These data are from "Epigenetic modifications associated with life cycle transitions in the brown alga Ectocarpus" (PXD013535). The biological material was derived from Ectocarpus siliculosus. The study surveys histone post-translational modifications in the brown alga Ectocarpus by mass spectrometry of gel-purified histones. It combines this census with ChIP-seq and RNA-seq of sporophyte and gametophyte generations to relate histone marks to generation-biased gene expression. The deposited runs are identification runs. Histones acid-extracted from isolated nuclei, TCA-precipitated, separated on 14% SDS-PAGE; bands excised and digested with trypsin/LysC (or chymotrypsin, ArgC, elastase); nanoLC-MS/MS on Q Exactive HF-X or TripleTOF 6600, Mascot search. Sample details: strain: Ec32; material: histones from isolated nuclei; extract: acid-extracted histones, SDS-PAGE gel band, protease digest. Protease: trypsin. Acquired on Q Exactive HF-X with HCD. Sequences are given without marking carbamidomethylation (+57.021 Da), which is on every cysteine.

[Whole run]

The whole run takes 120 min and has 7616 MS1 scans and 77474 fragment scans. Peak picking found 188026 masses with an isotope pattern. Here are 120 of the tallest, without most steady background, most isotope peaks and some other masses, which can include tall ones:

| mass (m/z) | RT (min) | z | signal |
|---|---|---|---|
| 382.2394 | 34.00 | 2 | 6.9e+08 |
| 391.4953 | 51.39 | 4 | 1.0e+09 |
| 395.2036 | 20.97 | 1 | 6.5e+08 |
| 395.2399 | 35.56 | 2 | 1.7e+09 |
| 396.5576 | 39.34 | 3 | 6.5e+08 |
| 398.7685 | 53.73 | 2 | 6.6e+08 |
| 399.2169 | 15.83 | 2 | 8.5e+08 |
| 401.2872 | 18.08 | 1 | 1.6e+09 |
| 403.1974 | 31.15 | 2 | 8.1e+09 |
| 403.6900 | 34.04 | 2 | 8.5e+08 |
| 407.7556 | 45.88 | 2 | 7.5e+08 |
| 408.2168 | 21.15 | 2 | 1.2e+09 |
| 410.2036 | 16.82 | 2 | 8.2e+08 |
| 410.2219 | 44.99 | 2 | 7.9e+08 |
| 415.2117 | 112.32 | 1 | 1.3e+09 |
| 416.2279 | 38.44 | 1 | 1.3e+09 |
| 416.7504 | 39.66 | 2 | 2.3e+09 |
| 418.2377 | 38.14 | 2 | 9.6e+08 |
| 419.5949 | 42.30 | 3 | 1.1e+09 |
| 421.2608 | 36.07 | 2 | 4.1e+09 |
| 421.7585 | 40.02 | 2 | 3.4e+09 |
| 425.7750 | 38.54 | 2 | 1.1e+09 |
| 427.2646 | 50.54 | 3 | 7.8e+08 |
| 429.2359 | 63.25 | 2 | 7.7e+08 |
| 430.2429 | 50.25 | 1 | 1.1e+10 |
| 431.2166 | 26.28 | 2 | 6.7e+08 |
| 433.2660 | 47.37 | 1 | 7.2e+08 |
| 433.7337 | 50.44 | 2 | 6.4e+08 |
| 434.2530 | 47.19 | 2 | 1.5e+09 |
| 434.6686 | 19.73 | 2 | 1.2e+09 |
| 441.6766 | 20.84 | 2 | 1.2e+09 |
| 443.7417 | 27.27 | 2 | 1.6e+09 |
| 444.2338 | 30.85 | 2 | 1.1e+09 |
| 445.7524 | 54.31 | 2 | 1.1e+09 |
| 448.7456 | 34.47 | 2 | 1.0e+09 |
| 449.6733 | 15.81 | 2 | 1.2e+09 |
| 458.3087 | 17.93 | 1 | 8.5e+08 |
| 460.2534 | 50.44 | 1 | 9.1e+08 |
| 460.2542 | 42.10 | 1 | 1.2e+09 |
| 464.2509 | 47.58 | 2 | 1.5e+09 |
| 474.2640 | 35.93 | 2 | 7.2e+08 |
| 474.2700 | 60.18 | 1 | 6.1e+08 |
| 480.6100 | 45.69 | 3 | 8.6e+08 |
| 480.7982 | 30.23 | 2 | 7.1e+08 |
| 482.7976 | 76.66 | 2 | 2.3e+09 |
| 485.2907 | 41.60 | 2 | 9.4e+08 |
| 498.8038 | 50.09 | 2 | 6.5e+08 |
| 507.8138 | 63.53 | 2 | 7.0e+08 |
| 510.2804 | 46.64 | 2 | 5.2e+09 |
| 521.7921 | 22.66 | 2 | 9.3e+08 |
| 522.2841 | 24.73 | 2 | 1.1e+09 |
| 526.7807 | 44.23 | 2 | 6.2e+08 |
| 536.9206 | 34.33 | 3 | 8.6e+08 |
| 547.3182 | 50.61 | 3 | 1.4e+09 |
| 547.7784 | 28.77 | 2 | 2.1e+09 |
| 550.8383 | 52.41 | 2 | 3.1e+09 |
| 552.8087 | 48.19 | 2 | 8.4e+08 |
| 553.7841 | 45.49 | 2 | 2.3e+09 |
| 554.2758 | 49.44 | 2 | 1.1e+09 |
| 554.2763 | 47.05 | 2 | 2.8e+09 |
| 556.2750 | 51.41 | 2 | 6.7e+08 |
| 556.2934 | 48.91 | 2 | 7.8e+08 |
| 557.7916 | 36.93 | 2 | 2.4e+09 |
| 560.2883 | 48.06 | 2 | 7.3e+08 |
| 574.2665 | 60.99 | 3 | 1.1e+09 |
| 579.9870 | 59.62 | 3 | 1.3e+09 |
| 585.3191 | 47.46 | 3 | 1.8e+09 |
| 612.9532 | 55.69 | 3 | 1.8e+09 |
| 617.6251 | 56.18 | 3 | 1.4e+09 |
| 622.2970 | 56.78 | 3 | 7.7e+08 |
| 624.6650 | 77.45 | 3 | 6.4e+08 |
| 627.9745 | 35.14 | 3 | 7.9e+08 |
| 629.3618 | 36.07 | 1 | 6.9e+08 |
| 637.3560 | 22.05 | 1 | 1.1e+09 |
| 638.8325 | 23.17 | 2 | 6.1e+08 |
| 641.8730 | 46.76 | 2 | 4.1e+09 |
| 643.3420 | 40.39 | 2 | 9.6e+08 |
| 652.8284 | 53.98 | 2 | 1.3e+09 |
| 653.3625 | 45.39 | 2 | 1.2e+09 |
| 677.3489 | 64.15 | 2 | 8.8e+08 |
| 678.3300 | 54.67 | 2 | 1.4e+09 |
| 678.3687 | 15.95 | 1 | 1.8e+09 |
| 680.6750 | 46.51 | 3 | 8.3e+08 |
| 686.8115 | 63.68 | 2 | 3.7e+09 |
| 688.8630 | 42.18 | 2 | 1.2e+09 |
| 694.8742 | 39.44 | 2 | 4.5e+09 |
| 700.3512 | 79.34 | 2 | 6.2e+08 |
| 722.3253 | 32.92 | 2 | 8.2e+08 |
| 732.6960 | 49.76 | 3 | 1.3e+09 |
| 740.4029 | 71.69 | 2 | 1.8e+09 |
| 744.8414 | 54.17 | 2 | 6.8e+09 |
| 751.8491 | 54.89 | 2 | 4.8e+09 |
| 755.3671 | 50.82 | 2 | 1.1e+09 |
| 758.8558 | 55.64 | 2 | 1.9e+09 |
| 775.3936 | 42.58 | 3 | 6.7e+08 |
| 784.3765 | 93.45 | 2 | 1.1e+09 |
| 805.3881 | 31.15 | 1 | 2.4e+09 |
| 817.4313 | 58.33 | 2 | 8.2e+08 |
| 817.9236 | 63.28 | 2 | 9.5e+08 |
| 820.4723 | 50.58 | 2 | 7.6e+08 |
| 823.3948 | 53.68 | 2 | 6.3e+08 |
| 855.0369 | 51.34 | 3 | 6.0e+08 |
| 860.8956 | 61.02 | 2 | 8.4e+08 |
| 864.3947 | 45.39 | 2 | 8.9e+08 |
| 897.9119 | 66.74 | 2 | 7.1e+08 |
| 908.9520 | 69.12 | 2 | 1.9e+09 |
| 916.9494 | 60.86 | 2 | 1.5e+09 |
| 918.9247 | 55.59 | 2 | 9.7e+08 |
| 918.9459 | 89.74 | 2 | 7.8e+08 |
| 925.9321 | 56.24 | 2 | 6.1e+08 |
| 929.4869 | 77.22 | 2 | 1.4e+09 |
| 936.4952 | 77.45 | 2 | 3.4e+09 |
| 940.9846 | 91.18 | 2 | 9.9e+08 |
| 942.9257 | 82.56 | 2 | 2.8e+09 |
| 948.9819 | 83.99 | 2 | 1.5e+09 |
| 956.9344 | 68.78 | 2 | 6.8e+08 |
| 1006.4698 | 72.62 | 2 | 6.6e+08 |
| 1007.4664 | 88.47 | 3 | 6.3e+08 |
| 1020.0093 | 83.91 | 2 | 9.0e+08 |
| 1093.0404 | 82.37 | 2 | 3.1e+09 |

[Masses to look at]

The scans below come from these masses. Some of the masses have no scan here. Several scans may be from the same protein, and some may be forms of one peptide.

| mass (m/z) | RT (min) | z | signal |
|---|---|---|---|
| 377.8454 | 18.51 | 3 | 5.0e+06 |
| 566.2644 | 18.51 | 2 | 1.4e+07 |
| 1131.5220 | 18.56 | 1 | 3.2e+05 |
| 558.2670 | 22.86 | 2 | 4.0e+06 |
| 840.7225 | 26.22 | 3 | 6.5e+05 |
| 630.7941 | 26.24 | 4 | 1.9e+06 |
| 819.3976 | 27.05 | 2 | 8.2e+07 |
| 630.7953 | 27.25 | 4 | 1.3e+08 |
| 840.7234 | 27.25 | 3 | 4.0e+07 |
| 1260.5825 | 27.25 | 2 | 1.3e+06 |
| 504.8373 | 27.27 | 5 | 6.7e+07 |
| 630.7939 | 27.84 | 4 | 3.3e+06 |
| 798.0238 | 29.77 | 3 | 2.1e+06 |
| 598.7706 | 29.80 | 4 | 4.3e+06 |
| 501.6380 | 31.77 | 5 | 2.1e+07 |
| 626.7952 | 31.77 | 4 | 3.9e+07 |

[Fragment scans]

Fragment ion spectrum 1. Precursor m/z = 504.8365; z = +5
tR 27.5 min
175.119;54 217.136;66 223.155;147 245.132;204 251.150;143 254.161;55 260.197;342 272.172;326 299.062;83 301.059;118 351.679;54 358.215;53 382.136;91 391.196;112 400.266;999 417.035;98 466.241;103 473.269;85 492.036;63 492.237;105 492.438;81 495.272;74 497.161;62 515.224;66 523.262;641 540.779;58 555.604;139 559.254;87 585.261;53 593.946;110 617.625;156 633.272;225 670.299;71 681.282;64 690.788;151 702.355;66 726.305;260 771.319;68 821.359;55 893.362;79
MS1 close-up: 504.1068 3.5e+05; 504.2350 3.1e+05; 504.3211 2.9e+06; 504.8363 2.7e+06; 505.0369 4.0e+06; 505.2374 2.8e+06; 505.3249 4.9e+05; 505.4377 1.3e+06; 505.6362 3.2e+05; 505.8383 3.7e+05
Identified fragments:
400.266,y3 +PRK
540.779,y9^2
555.604,y14^3
593.946,y15^3 +D
617.625,y16^3 +A
251.150,b2 +HI
466.241,b5 +GTG
523.262,b6 +G
670.299,b7 +M(ox)
223.155,a2
492.036,p-64^5
254.161,PR internal
382.136,DHE internal
497.161,DHED internal
492.237,p-64^5+i
492.438,p-64^5+2i
Assignment: HIGTGGM(ox)ADTRDPDALDHEDPRK [very likely]

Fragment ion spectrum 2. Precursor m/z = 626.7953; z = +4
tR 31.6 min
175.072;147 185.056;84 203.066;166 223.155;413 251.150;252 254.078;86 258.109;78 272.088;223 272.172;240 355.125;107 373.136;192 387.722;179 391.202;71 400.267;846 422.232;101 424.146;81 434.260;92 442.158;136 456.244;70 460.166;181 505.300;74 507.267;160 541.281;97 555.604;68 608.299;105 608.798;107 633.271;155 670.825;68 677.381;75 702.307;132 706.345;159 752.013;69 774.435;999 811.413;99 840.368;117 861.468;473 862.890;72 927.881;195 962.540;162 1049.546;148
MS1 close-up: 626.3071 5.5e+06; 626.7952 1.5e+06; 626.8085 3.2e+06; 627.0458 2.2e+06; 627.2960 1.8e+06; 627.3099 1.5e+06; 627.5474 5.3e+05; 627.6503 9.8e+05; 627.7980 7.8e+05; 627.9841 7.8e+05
Compared with scan 1, the neutral mass is about 15.99 Da lighter. The peaks in common include that scan's b2, y3 and y14^3.
Identified fragments:
400.267,y3 +PRK
391.202,y6^2 +HED
555.604,y14^3
752.013,y21^3
251.150,b2 +HI
840.368,b9
702.307,b20^3
223.155,a2
Assignment: HIGTGGMADTRDPDALDHEDPRK [toss-up]
Further peaks fit a co-eluting peptide: DSSTSPTAASLSK (2+, m/z 626.31): b2 203.066, y4 434.260, y5 505.300, y7 677.381, y8 774.435, y9 861.468, y11 1049.546

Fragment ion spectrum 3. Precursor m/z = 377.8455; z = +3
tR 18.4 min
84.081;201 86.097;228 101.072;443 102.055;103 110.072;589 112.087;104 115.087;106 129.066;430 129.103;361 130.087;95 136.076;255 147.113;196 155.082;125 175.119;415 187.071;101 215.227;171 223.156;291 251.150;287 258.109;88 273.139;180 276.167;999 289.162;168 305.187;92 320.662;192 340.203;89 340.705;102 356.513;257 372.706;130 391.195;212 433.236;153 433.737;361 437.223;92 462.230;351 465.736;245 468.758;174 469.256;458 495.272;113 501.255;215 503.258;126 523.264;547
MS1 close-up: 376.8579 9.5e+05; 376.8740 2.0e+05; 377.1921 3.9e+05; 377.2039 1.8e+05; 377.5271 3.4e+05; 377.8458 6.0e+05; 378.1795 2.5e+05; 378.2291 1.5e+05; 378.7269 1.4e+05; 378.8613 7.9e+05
Identified fragments:
175.119,y1 +R
276.167,y2 +T
391.195,y3 +D
462.230,y4 +A
251.150,b2 +HI
523.264,b6
223.156,a2
495.272,a6
356.513,p-64^3
86.097,imm L/I
110.072,imm H
112.087,imm R-17
Assignment: HIGTGGM(ox)ADTR [near certain]

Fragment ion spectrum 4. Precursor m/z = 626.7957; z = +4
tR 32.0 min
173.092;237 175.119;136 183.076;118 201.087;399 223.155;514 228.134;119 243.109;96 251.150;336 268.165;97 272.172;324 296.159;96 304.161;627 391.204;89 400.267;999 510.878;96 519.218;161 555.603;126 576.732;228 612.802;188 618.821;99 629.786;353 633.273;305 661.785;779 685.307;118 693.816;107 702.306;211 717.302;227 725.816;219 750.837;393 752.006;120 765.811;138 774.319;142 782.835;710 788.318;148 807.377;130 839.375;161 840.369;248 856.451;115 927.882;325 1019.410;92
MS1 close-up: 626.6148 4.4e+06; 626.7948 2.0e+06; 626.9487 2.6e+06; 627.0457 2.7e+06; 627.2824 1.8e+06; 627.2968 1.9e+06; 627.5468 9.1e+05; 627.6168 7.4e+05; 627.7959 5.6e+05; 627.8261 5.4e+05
Relative to scan 1, this peptide measures about 15.99 Da lighter. The peaks in common include that scan's b2, y3 and y14^3.
Identified fragments:
400.267,y3 +PRK
391.204,y6^2 +HED
555.603,y14^3
752.006,y21^3
251.150,b2 +HI
840.369,b9
702.306,b20^3
223.155,a2
Assignment: HIGTGGMADTRDPDALDHEDPRK [toss-up]

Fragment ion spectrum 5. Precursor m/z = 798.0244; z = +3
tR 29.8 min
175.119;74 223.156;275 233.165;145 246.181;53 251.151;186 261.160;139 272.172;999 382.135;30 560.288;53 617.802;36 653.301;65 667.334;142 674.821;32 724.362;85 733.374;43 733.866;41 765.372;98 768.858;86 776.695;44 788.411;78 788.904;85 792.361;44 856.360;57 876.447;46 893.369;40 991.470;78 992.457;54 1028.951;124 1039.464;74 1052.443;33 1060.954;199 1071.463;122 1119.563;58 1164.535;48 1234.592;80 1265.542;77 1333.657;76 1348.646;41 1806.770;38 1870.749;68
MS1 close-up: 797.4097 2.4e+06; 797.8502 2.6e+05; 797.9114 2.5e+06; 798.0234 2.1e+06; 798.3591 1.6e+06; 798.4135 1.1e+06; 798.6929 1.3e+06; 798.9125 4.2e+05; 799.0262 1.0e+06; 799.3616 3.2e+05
Identified fragments:
175.119,y1 +R
272.172,y2 +P
653.301,y5 +HED
1164.535,y10
768.858,y13^2 +TRD
1071.463,y20^2
251.151,b2 +HI
856.360,b9
1060.954,b20^2
1039.464,y20-64^2
792.361,b9-64
1052.443,b20-17^2
223.156,a2
776.695,p-64^3
382.135,DHE internal
Assignment: HIGTGGM(ox)ADTRDPDALDHEDPR [very likely]
Further peaks fit a co-eluting peptide: FIVDKDEERSEVK (2+, m/z 797.41): y2 246.181, b2 261.160, y7 876.447, y8 991.470, y9 1119.563, y10 1234.592, y11 1333.657, b11 1348.646

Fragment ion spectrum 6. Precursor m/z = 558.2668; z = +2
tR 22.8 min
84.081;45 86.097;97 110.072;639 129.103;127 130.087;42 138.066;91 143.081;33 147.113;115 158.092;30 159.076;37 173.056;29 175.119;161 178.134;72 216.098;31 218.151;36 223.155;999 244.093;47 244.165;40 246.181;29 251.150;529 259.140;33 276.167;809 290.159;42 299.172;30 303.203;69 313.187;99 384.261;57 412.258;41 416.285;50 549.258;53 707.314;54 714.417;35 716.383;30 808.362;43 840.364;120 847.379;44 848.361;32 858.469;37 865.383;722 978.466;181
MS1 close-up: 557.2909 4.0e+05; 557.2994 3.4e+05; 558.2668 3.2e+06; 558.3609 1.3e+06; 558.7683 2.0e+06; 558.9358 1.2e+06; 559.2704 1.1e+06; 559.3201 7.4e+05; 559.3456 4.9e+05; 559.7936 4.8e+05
Relative to scan 3, the neutral mass is about 16.00 Da lighter. The peaks in common include scan 3's b2, y1 and y2.
Identified fragments:
175.119,y1 +R
276.167,y2 +T
707.314,y7
808.362,y8 +T
865.383,y9 +G
978.466,y10 +I
251.150,b2 +HI
840.364,b9
158.092,y1-17
259.140,y2-17
847.379,y9-18
848.361,y9-17
290.159,b3-18
223.155,a2
549.258,p-18^2
159.076,GT internal
216.098,GTG internal
86.097,imm L/I
110.072,imm H
Assignment: HIGTGGMADTR [near certain]

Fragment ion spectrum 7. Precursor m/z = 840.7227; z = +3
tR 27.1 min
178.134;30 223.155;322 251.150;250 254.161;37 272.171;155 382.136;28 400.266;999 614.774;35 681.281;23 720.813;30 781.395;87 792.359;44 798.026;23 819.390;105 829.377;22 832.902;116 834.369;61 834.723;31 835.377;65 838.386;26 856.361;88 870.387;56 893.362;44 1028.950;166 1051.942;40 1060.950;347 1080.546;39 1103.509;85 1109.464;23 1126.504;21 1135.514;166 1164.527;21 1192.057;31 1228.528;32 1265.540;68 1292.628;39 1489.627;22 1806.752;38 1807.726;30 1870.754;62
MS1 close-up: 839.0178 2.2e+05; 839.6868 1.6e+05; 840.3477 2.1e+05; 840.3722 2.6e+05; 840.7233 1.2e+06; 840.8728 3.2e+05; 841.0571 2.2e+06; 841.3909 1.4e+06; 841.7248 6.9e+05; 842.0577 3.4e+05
Compared with scan 5, the neutral mass is about 128.09 Da heavier. The peaks in common include that scan's b2, b9 and b20^2. Moved by the same mass, divided by the ion's charge: scan 5's y2 to 400.266 (y3 here), y5 to 781.395 (y6 here), y10 to 1292.628 (y11 here), y13^2 to 832.902 (y14^2 here), y20^2 to 1135.514 (y21^2 here).
Identified fragments:
400.266,y3 +PRK
781.395,y6 +HED
1080.546,y9 +ALD
1292.628,y11 +PD
832.902,y14^2 +TRD
1135.514,y21^2
1192.057,y22^2 +I
251.150,b2 +HI
856.361,b9
1228.528,b12 +TRD
614.774,b12^2
720.813,b14^2 +PD
870.387,b17^2 +ALD
1060.950,b20^2 +HED
1103.509,y21-64^2
1126.504,y21-18^2
792.359,b9-64
1051.942,b20-18^2
223.155,a2
819.390,p-64^3
834.723,p-18^3
254.161,PR internal
382.136,DHE internal
Assignment: HIGTGGM(ox)ADTRDPDALDHEDPRK [very likely]

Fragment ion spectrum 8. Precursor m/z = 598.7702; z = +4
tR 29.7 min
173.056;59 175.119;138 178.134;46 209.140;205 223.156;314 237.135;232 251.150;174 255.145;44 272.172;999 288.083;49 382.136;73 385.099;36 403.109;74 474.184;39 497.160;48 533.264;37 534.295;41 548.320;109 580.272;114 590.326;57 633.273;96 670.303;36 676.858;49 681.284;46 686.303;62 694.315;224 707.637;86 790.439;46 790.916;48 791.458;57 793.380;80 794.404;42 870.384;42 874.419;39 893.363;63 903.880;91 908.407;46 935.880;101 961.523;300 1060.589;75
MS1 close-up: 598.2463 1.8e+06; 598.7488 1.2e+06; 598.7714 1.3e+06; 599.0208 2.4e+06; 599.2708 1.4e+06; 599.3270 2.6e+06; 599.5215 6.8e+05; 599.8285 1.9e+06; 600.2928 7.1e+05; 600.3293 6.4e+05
The same neutral mass as scan 5, at another charge and at about the same time. Recurring here: that scan's b2, y1 and y2.
Identified fragments:
175.119,y1 +R
272.172,y2 +P
251.150,b2 +HI
670.303,b7
870.384,b17^2
707.637,b20^3 +HED
255.145,y2-17
223.156,a2
382.136,DHE internal
497.160,DHED internal
Assignment: HIGTGGM(ox)ADTRDPDALDHEDPR [toss-up]

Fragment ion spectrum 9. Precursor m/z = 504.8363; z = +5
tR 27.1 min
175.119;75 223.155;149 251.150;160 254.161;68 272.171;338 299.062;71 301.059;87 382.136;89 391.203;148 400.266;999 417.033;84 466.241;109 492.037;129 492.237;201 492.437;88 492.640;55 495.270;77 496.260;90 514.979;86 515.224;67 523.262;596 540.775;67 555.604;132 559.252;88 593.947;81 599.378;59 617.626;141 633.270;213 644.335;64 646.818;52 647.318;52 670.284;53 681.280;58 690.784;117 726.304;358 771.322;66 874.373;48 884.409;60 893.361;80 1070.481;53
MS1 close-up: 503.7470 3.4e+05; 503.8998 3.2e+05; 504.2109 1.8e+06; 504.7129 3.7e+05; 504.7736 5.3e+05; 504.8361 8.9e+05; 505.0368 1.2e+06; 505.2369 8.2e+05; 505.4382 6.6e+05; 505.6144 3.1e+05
The same precursor as scan 1 and at about the same time. Recurring here: scan 1's b2, b5, b6, y3, y9^2, y14^3, y15^3 and y16^3.
Identified fragments:
400.266,y3 +PRK
644.335,y5 +ED
391.203,y6^2 +H
540.775,y9^2 +ALD
646.818,y11^2 +PD
555.604,y14^3 +TRD
593.947,y15^3 +D
617.626,y16^3 +A
251.150,b2 +HI
466.241,b5 +GTG
523.262,b6 +G
223.155,a2
495.270,a6
492.037,p-64^5
254.161,PR internal
382.136,DHE internal
492.237,p-64^5+i
492.437,p-64^5+2i
492.640,p-64^5+3i
647.318,y11^2+i
Assignment: HIGTGGM(ox)ADTRDPDALDHEDPRK [near certain]

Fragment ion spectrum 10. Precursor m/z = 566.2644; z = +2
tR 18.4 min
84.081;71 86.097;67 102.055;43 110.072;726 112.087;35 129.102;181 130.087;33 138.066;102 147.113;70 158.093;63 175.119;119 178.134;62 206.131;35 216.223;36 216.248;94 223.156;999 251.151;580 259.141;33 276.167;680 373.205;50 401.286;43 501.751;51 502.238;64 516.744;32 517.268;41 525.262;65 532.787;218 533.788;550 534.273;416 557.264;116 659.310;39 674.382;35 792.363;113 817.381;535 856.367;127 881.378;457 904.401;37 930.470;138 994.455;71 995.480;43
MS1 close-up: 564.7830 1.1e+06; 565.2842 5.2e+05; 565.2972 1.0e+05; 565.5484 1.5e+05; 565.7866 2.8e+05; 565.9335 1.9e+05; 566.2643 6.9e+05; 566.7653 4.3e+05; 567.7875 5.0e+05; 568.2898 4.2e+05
Same neutral mass as scan 3, in a different charge state and at about the same time. Shared peaks include scan 3's b2, y1 and y2.
Identified fragments:
175.119,y1 +R
276.167,y2 +T
881.378,y9
251.151,b2 +HI
856.367,b9
158.093,y1-17
259.141,y2-17
659.310,y7-64
817.381,y9-64
930.470,y10-64
792.363,b9-64
223.156,a2
557.264,p-18^2
86.097,imm L/I
110.072,imm H
112.087,imm R-17
Assignment: HIGTGGM(ox)ADTR [very likely]

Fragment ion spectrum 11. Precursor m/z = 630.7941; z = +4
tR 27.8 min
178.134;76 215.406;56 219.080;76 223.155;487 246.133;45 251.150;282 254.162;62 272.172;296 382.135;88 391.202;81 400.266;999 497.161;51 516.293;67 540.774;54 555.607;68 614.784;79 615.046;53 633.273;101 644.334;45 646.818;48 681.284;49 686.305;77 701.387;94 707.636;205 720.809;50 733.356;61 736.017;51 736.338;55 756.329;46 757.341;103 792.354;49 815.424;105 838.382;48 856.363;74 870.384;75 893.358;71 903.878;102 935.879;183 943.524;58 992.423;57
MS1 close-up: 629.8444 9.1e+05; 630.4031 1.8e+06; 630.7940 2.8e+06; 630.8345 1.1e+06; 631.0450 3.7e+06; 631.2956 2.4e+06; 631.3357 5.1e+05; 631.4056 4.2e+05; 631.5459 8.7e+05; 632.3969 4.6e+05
The same neutral mass as scan 7, at another charge. Shared peaks include that scan's b2, b9, b14^2, b17^2 and y3.
Identified fragments:
400.266,y3 +PRK
644.334,y5 +ED
391.202,y6^2 +H
540.774,y9^2 +ALD
646.818,y11^2 +PD
555.607,y14^3 +TRD
757.341,y21^3
251.150,b2 +HI
856.363,b9
720.809,b14^2
756.329,b15^2 +A
870.384,b17^2 +LD
707.636,b20^3 +HED
223.155,a2
219.080,M(ox)A internal
254.162,PR internal
382.135,DHE internal
497.161,DHED internal
Assignment: HIGTGGM(ox)ADTRDPDALDHEDPRK [very likely]

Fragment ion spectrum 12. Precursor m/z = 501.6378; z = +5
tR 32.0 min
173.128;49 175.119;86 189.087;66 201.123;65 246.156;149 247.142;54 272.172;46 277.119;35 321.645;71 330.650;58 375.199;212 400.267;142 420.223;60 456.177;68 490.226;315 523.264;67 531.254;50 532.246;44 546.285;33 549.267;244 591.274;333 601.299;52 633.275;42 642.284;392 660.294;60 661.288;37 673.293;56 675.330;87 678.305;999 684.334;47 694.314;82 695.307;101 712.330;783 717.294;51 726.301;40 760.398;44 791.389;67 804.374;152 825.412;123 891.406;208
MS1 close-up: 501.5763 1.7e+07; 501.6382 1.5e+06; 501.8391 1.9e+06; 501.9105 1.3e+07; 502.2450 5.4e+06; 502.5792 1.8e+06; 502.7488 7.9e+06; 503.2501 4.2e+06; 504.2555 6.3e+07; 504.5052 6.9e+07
Identified fragments:
400.267,y3 +PRK
523.264,b6
549.267,b11^2
Assignment: HIGTGGMADTRDPDALDHEDPRK [toss-up]
Further peaks fit a co-eluting peptide: KQYEYISTDEAR (3+, m/z 501.58): y1 175.119, y2 246.156, y3 375.199, b3 420.223, y4 490.226, y5 591.274, y6 678.305, b5 712.330, y7 791.389, b6 825.412

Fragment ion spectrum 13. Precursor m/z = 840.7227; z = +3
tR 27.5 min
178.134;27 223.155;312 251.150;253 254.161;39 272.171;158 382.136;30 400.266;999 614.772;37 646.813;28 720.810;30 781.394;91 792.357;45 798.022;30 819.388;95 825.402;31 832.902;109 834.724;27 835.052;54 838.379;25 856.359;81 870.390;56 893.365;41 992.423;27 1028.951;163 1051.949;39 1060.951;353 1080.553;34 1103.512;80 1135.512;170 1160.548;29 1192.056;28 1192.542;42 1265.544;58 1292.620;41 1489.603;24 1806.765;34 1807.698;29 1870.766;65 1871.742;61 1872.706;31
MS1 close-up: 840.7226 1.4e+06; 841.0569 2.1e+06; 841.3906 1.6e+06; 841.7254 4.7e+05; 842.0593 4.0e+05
Same precursor as scan 7 and at about the same time. Shared peaks include that scan's b20^2, y3, y6, y9, y11, y14^2, y21^2 and y22^2.
Identified fragments:
400.266,y3 +PRK
781.394,y6 +HED
1080.553,y9 +ALD
1292.620,y11 +PD
646.813,y11^2
832.902,y14^2 +TRD
1135.512,y21^2
1192.056,y22^2 +I
251.150,b2 +HI
856.359,b9
614.772,b12^2 +TRD
720.810,b14^2 +PD
870.390,b17^2 +ALD
1060.951,b20^2 +HED
1103.512,y21-64^2
1051.949,b20-18^2
223.155,a2
819.388,p-64^3
834.724,p-18^3
835.052,p-17^3
254.161,PR internal
382.136,DHE internal
Assignment: HIGTGGM(ox)ADTRDPDALDHEDPRK [very likely]

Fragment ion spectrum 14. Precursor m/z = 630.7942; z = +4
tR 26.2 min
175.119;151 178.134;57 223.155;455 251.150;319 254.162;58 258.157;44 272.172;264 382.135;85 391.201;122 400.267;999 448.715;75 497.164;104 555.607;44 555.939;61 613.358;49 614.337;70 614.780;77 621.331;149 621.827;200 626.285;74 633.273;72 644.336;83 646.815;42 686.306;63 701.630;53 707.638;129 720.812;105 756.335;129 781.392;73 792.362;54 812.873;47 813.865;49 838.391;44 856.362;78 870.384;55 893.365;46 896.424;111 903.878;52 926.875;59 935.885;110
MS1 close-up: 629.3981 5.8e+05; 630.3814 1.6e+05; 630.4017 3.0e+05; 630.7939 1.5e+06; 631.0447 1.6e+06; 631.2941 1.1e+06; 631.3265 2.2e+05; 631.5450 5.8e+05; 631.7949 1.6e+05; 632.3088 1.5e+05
Same precursor as scan 11, but 2 min earlier. Recurring here: scan 11's b15^2, b17^2, b20^3, y3, y5, y6^2, y11^2 and y14^3.
Identified fragments:
400.267,y3 +PRK
644.336,y5 +ED
781.392,y6 +H
391.201,y6^2
896.424,y7 +D
448.715,y7^2
646.815,y11^2
555.607,y14^3 +TRD
251.150,b2 +HI
856.362,b9
720.812,b14^2
756.335,b15^2 +A
812.873,b16^2 +L
870.384,b17^2 +D
626.285,b18^3 +H
707.638,b20^3 +ED
792.362,b9-64
223.155,a2
254.162,PR internal
258.157,TR internal
382.135,DHE internal
497.164,DHED internal
555.939,y14^3+i
Assignment: HIGTGGM(ox)ADTRDPDALDHEDPRK [very likely]

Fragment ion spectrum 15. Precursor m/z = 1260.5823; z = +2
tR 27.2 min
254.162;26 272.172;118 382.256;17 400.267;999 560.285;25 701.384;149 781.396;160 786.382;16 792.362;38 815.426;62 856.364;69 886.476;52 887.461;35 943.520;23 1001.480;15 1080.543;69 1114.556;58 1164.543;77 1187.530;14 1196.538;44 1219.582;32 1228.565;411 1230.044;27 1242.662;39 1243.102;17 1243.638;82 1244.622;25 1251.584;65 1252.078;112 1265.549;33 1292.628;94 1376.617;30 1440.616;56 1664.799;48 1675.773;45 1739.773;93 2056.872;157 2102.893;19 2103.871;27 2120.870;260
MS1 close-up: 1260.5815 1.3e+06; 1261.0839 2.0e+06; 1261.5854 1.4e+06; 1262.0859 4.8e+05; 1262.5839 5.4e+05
The same neutral mass as scan 14, at another charge. Shared peaks include scan 14's b9, y3 and y6.
Identified fragments:
400.267,y3 +PRK
781.396,y6 +HED
1080.543,y9 +ALD
1292.628,y11 +PD
1664.799,y14 +TRD
856.364,b9
1440.616,b14
1739.773,b17 +ALD
1187.530,b22^2
382.256,y3-18
792.362,b9-64
1164.543,b12-64
1376.617,b14-64
1675.773,b17-64
2102.893,b20-18
2103.871,b20-17
1251.584,p-18^2
1252.078,p-17^2
254.162,PR internal
Assignment: HIGTGGM(ox)ADTRDPDALDHEDPRK [very likely]

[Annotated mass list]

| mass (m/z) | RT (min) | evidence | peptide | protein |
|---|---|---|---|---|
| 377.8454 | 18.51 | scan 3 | HIGTGGM(ox)ADTR | Uncharacterized protein (D7G2R0) |
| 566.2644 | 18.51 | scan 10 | HIGTGGM(ox)ADTR | Uncharacterized protein (D7G2R0) |
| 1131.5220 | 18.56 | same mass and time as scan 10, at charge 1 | HIGTGGM(ox)ADTR | Uncharacterized protein (D7G2R0) |
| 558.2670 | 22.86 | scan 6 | HIGTGGMADTR | Uncharacterized protein (D7G2R0) |
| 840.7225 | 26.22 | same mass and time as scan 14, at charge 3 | HIGTGGM(ox)ADTRDPDALDHEDPRK | Uncharacterized protein (D7G2R0) |
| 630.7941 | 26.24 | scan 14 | HIGTGGM(ox)ADTRDPDALDHEDPRK | Uncharacterized protein (D7G2R0) |
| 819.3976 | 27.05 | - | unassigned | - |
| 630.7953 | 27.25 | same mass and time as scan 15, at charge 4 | HIGTGGM(ox)ADTRDPDALDHEDPRK | Uncharacterized protein (D7G2R0) |
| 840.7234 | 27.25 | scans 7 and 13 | HIGTGGM(ox)ADTRDPDALDHEDPRK | Uncharacterized protein (D7G2R0) |
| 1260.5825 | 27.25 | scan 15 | HIGTGGM(ox)ADTRDPDALDHEDPRK | Uncharacterized protein (D7G2R0) |
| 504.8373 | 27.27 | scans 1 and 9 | HIGTGGM(ox)ADTRDPDALDHEDPRK | Uncharacterized protein (D7G2R0) |
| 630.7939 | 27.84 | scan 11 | HIGTGGM(ox)ADTRDPDALDHEDPRK | Uncharacterized protein (D7G2R0) |
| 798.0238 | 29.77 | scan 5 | HIGTGGM(ox)ADTRDPDALDHEDPR | Uncharacterized protein (D7G2R0) |
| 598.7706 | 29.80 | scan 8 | HIGTGGM(ox)ADTRDPDALDHEDPR (uncertain) | Uncharacterized protein (D7G2R0), if the peptide is right |
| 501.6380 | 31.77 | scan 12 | HIGTGGMADTRDPDALDHEDPRK (uncertain) | Uncharacterized protein (D7G2R0), if the peptide is right |
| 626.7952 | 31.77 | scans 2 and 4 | HIGTGGMADTRDPDALDHEDPRK (uncertain) | Uncharacterized protein (D7G2R0), if the peptide is right |

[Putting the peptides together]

- Scans 1, 3, 5, 6, 7, 9, 10, 11, 13, 14 and 15: 3 peptides of Uncharacterized protein (Esi_0048_0111, D7G2R0). These scans cover residues 375-397 of its 414 residues. Scans 2, 4, 8 and 12 may belong here too.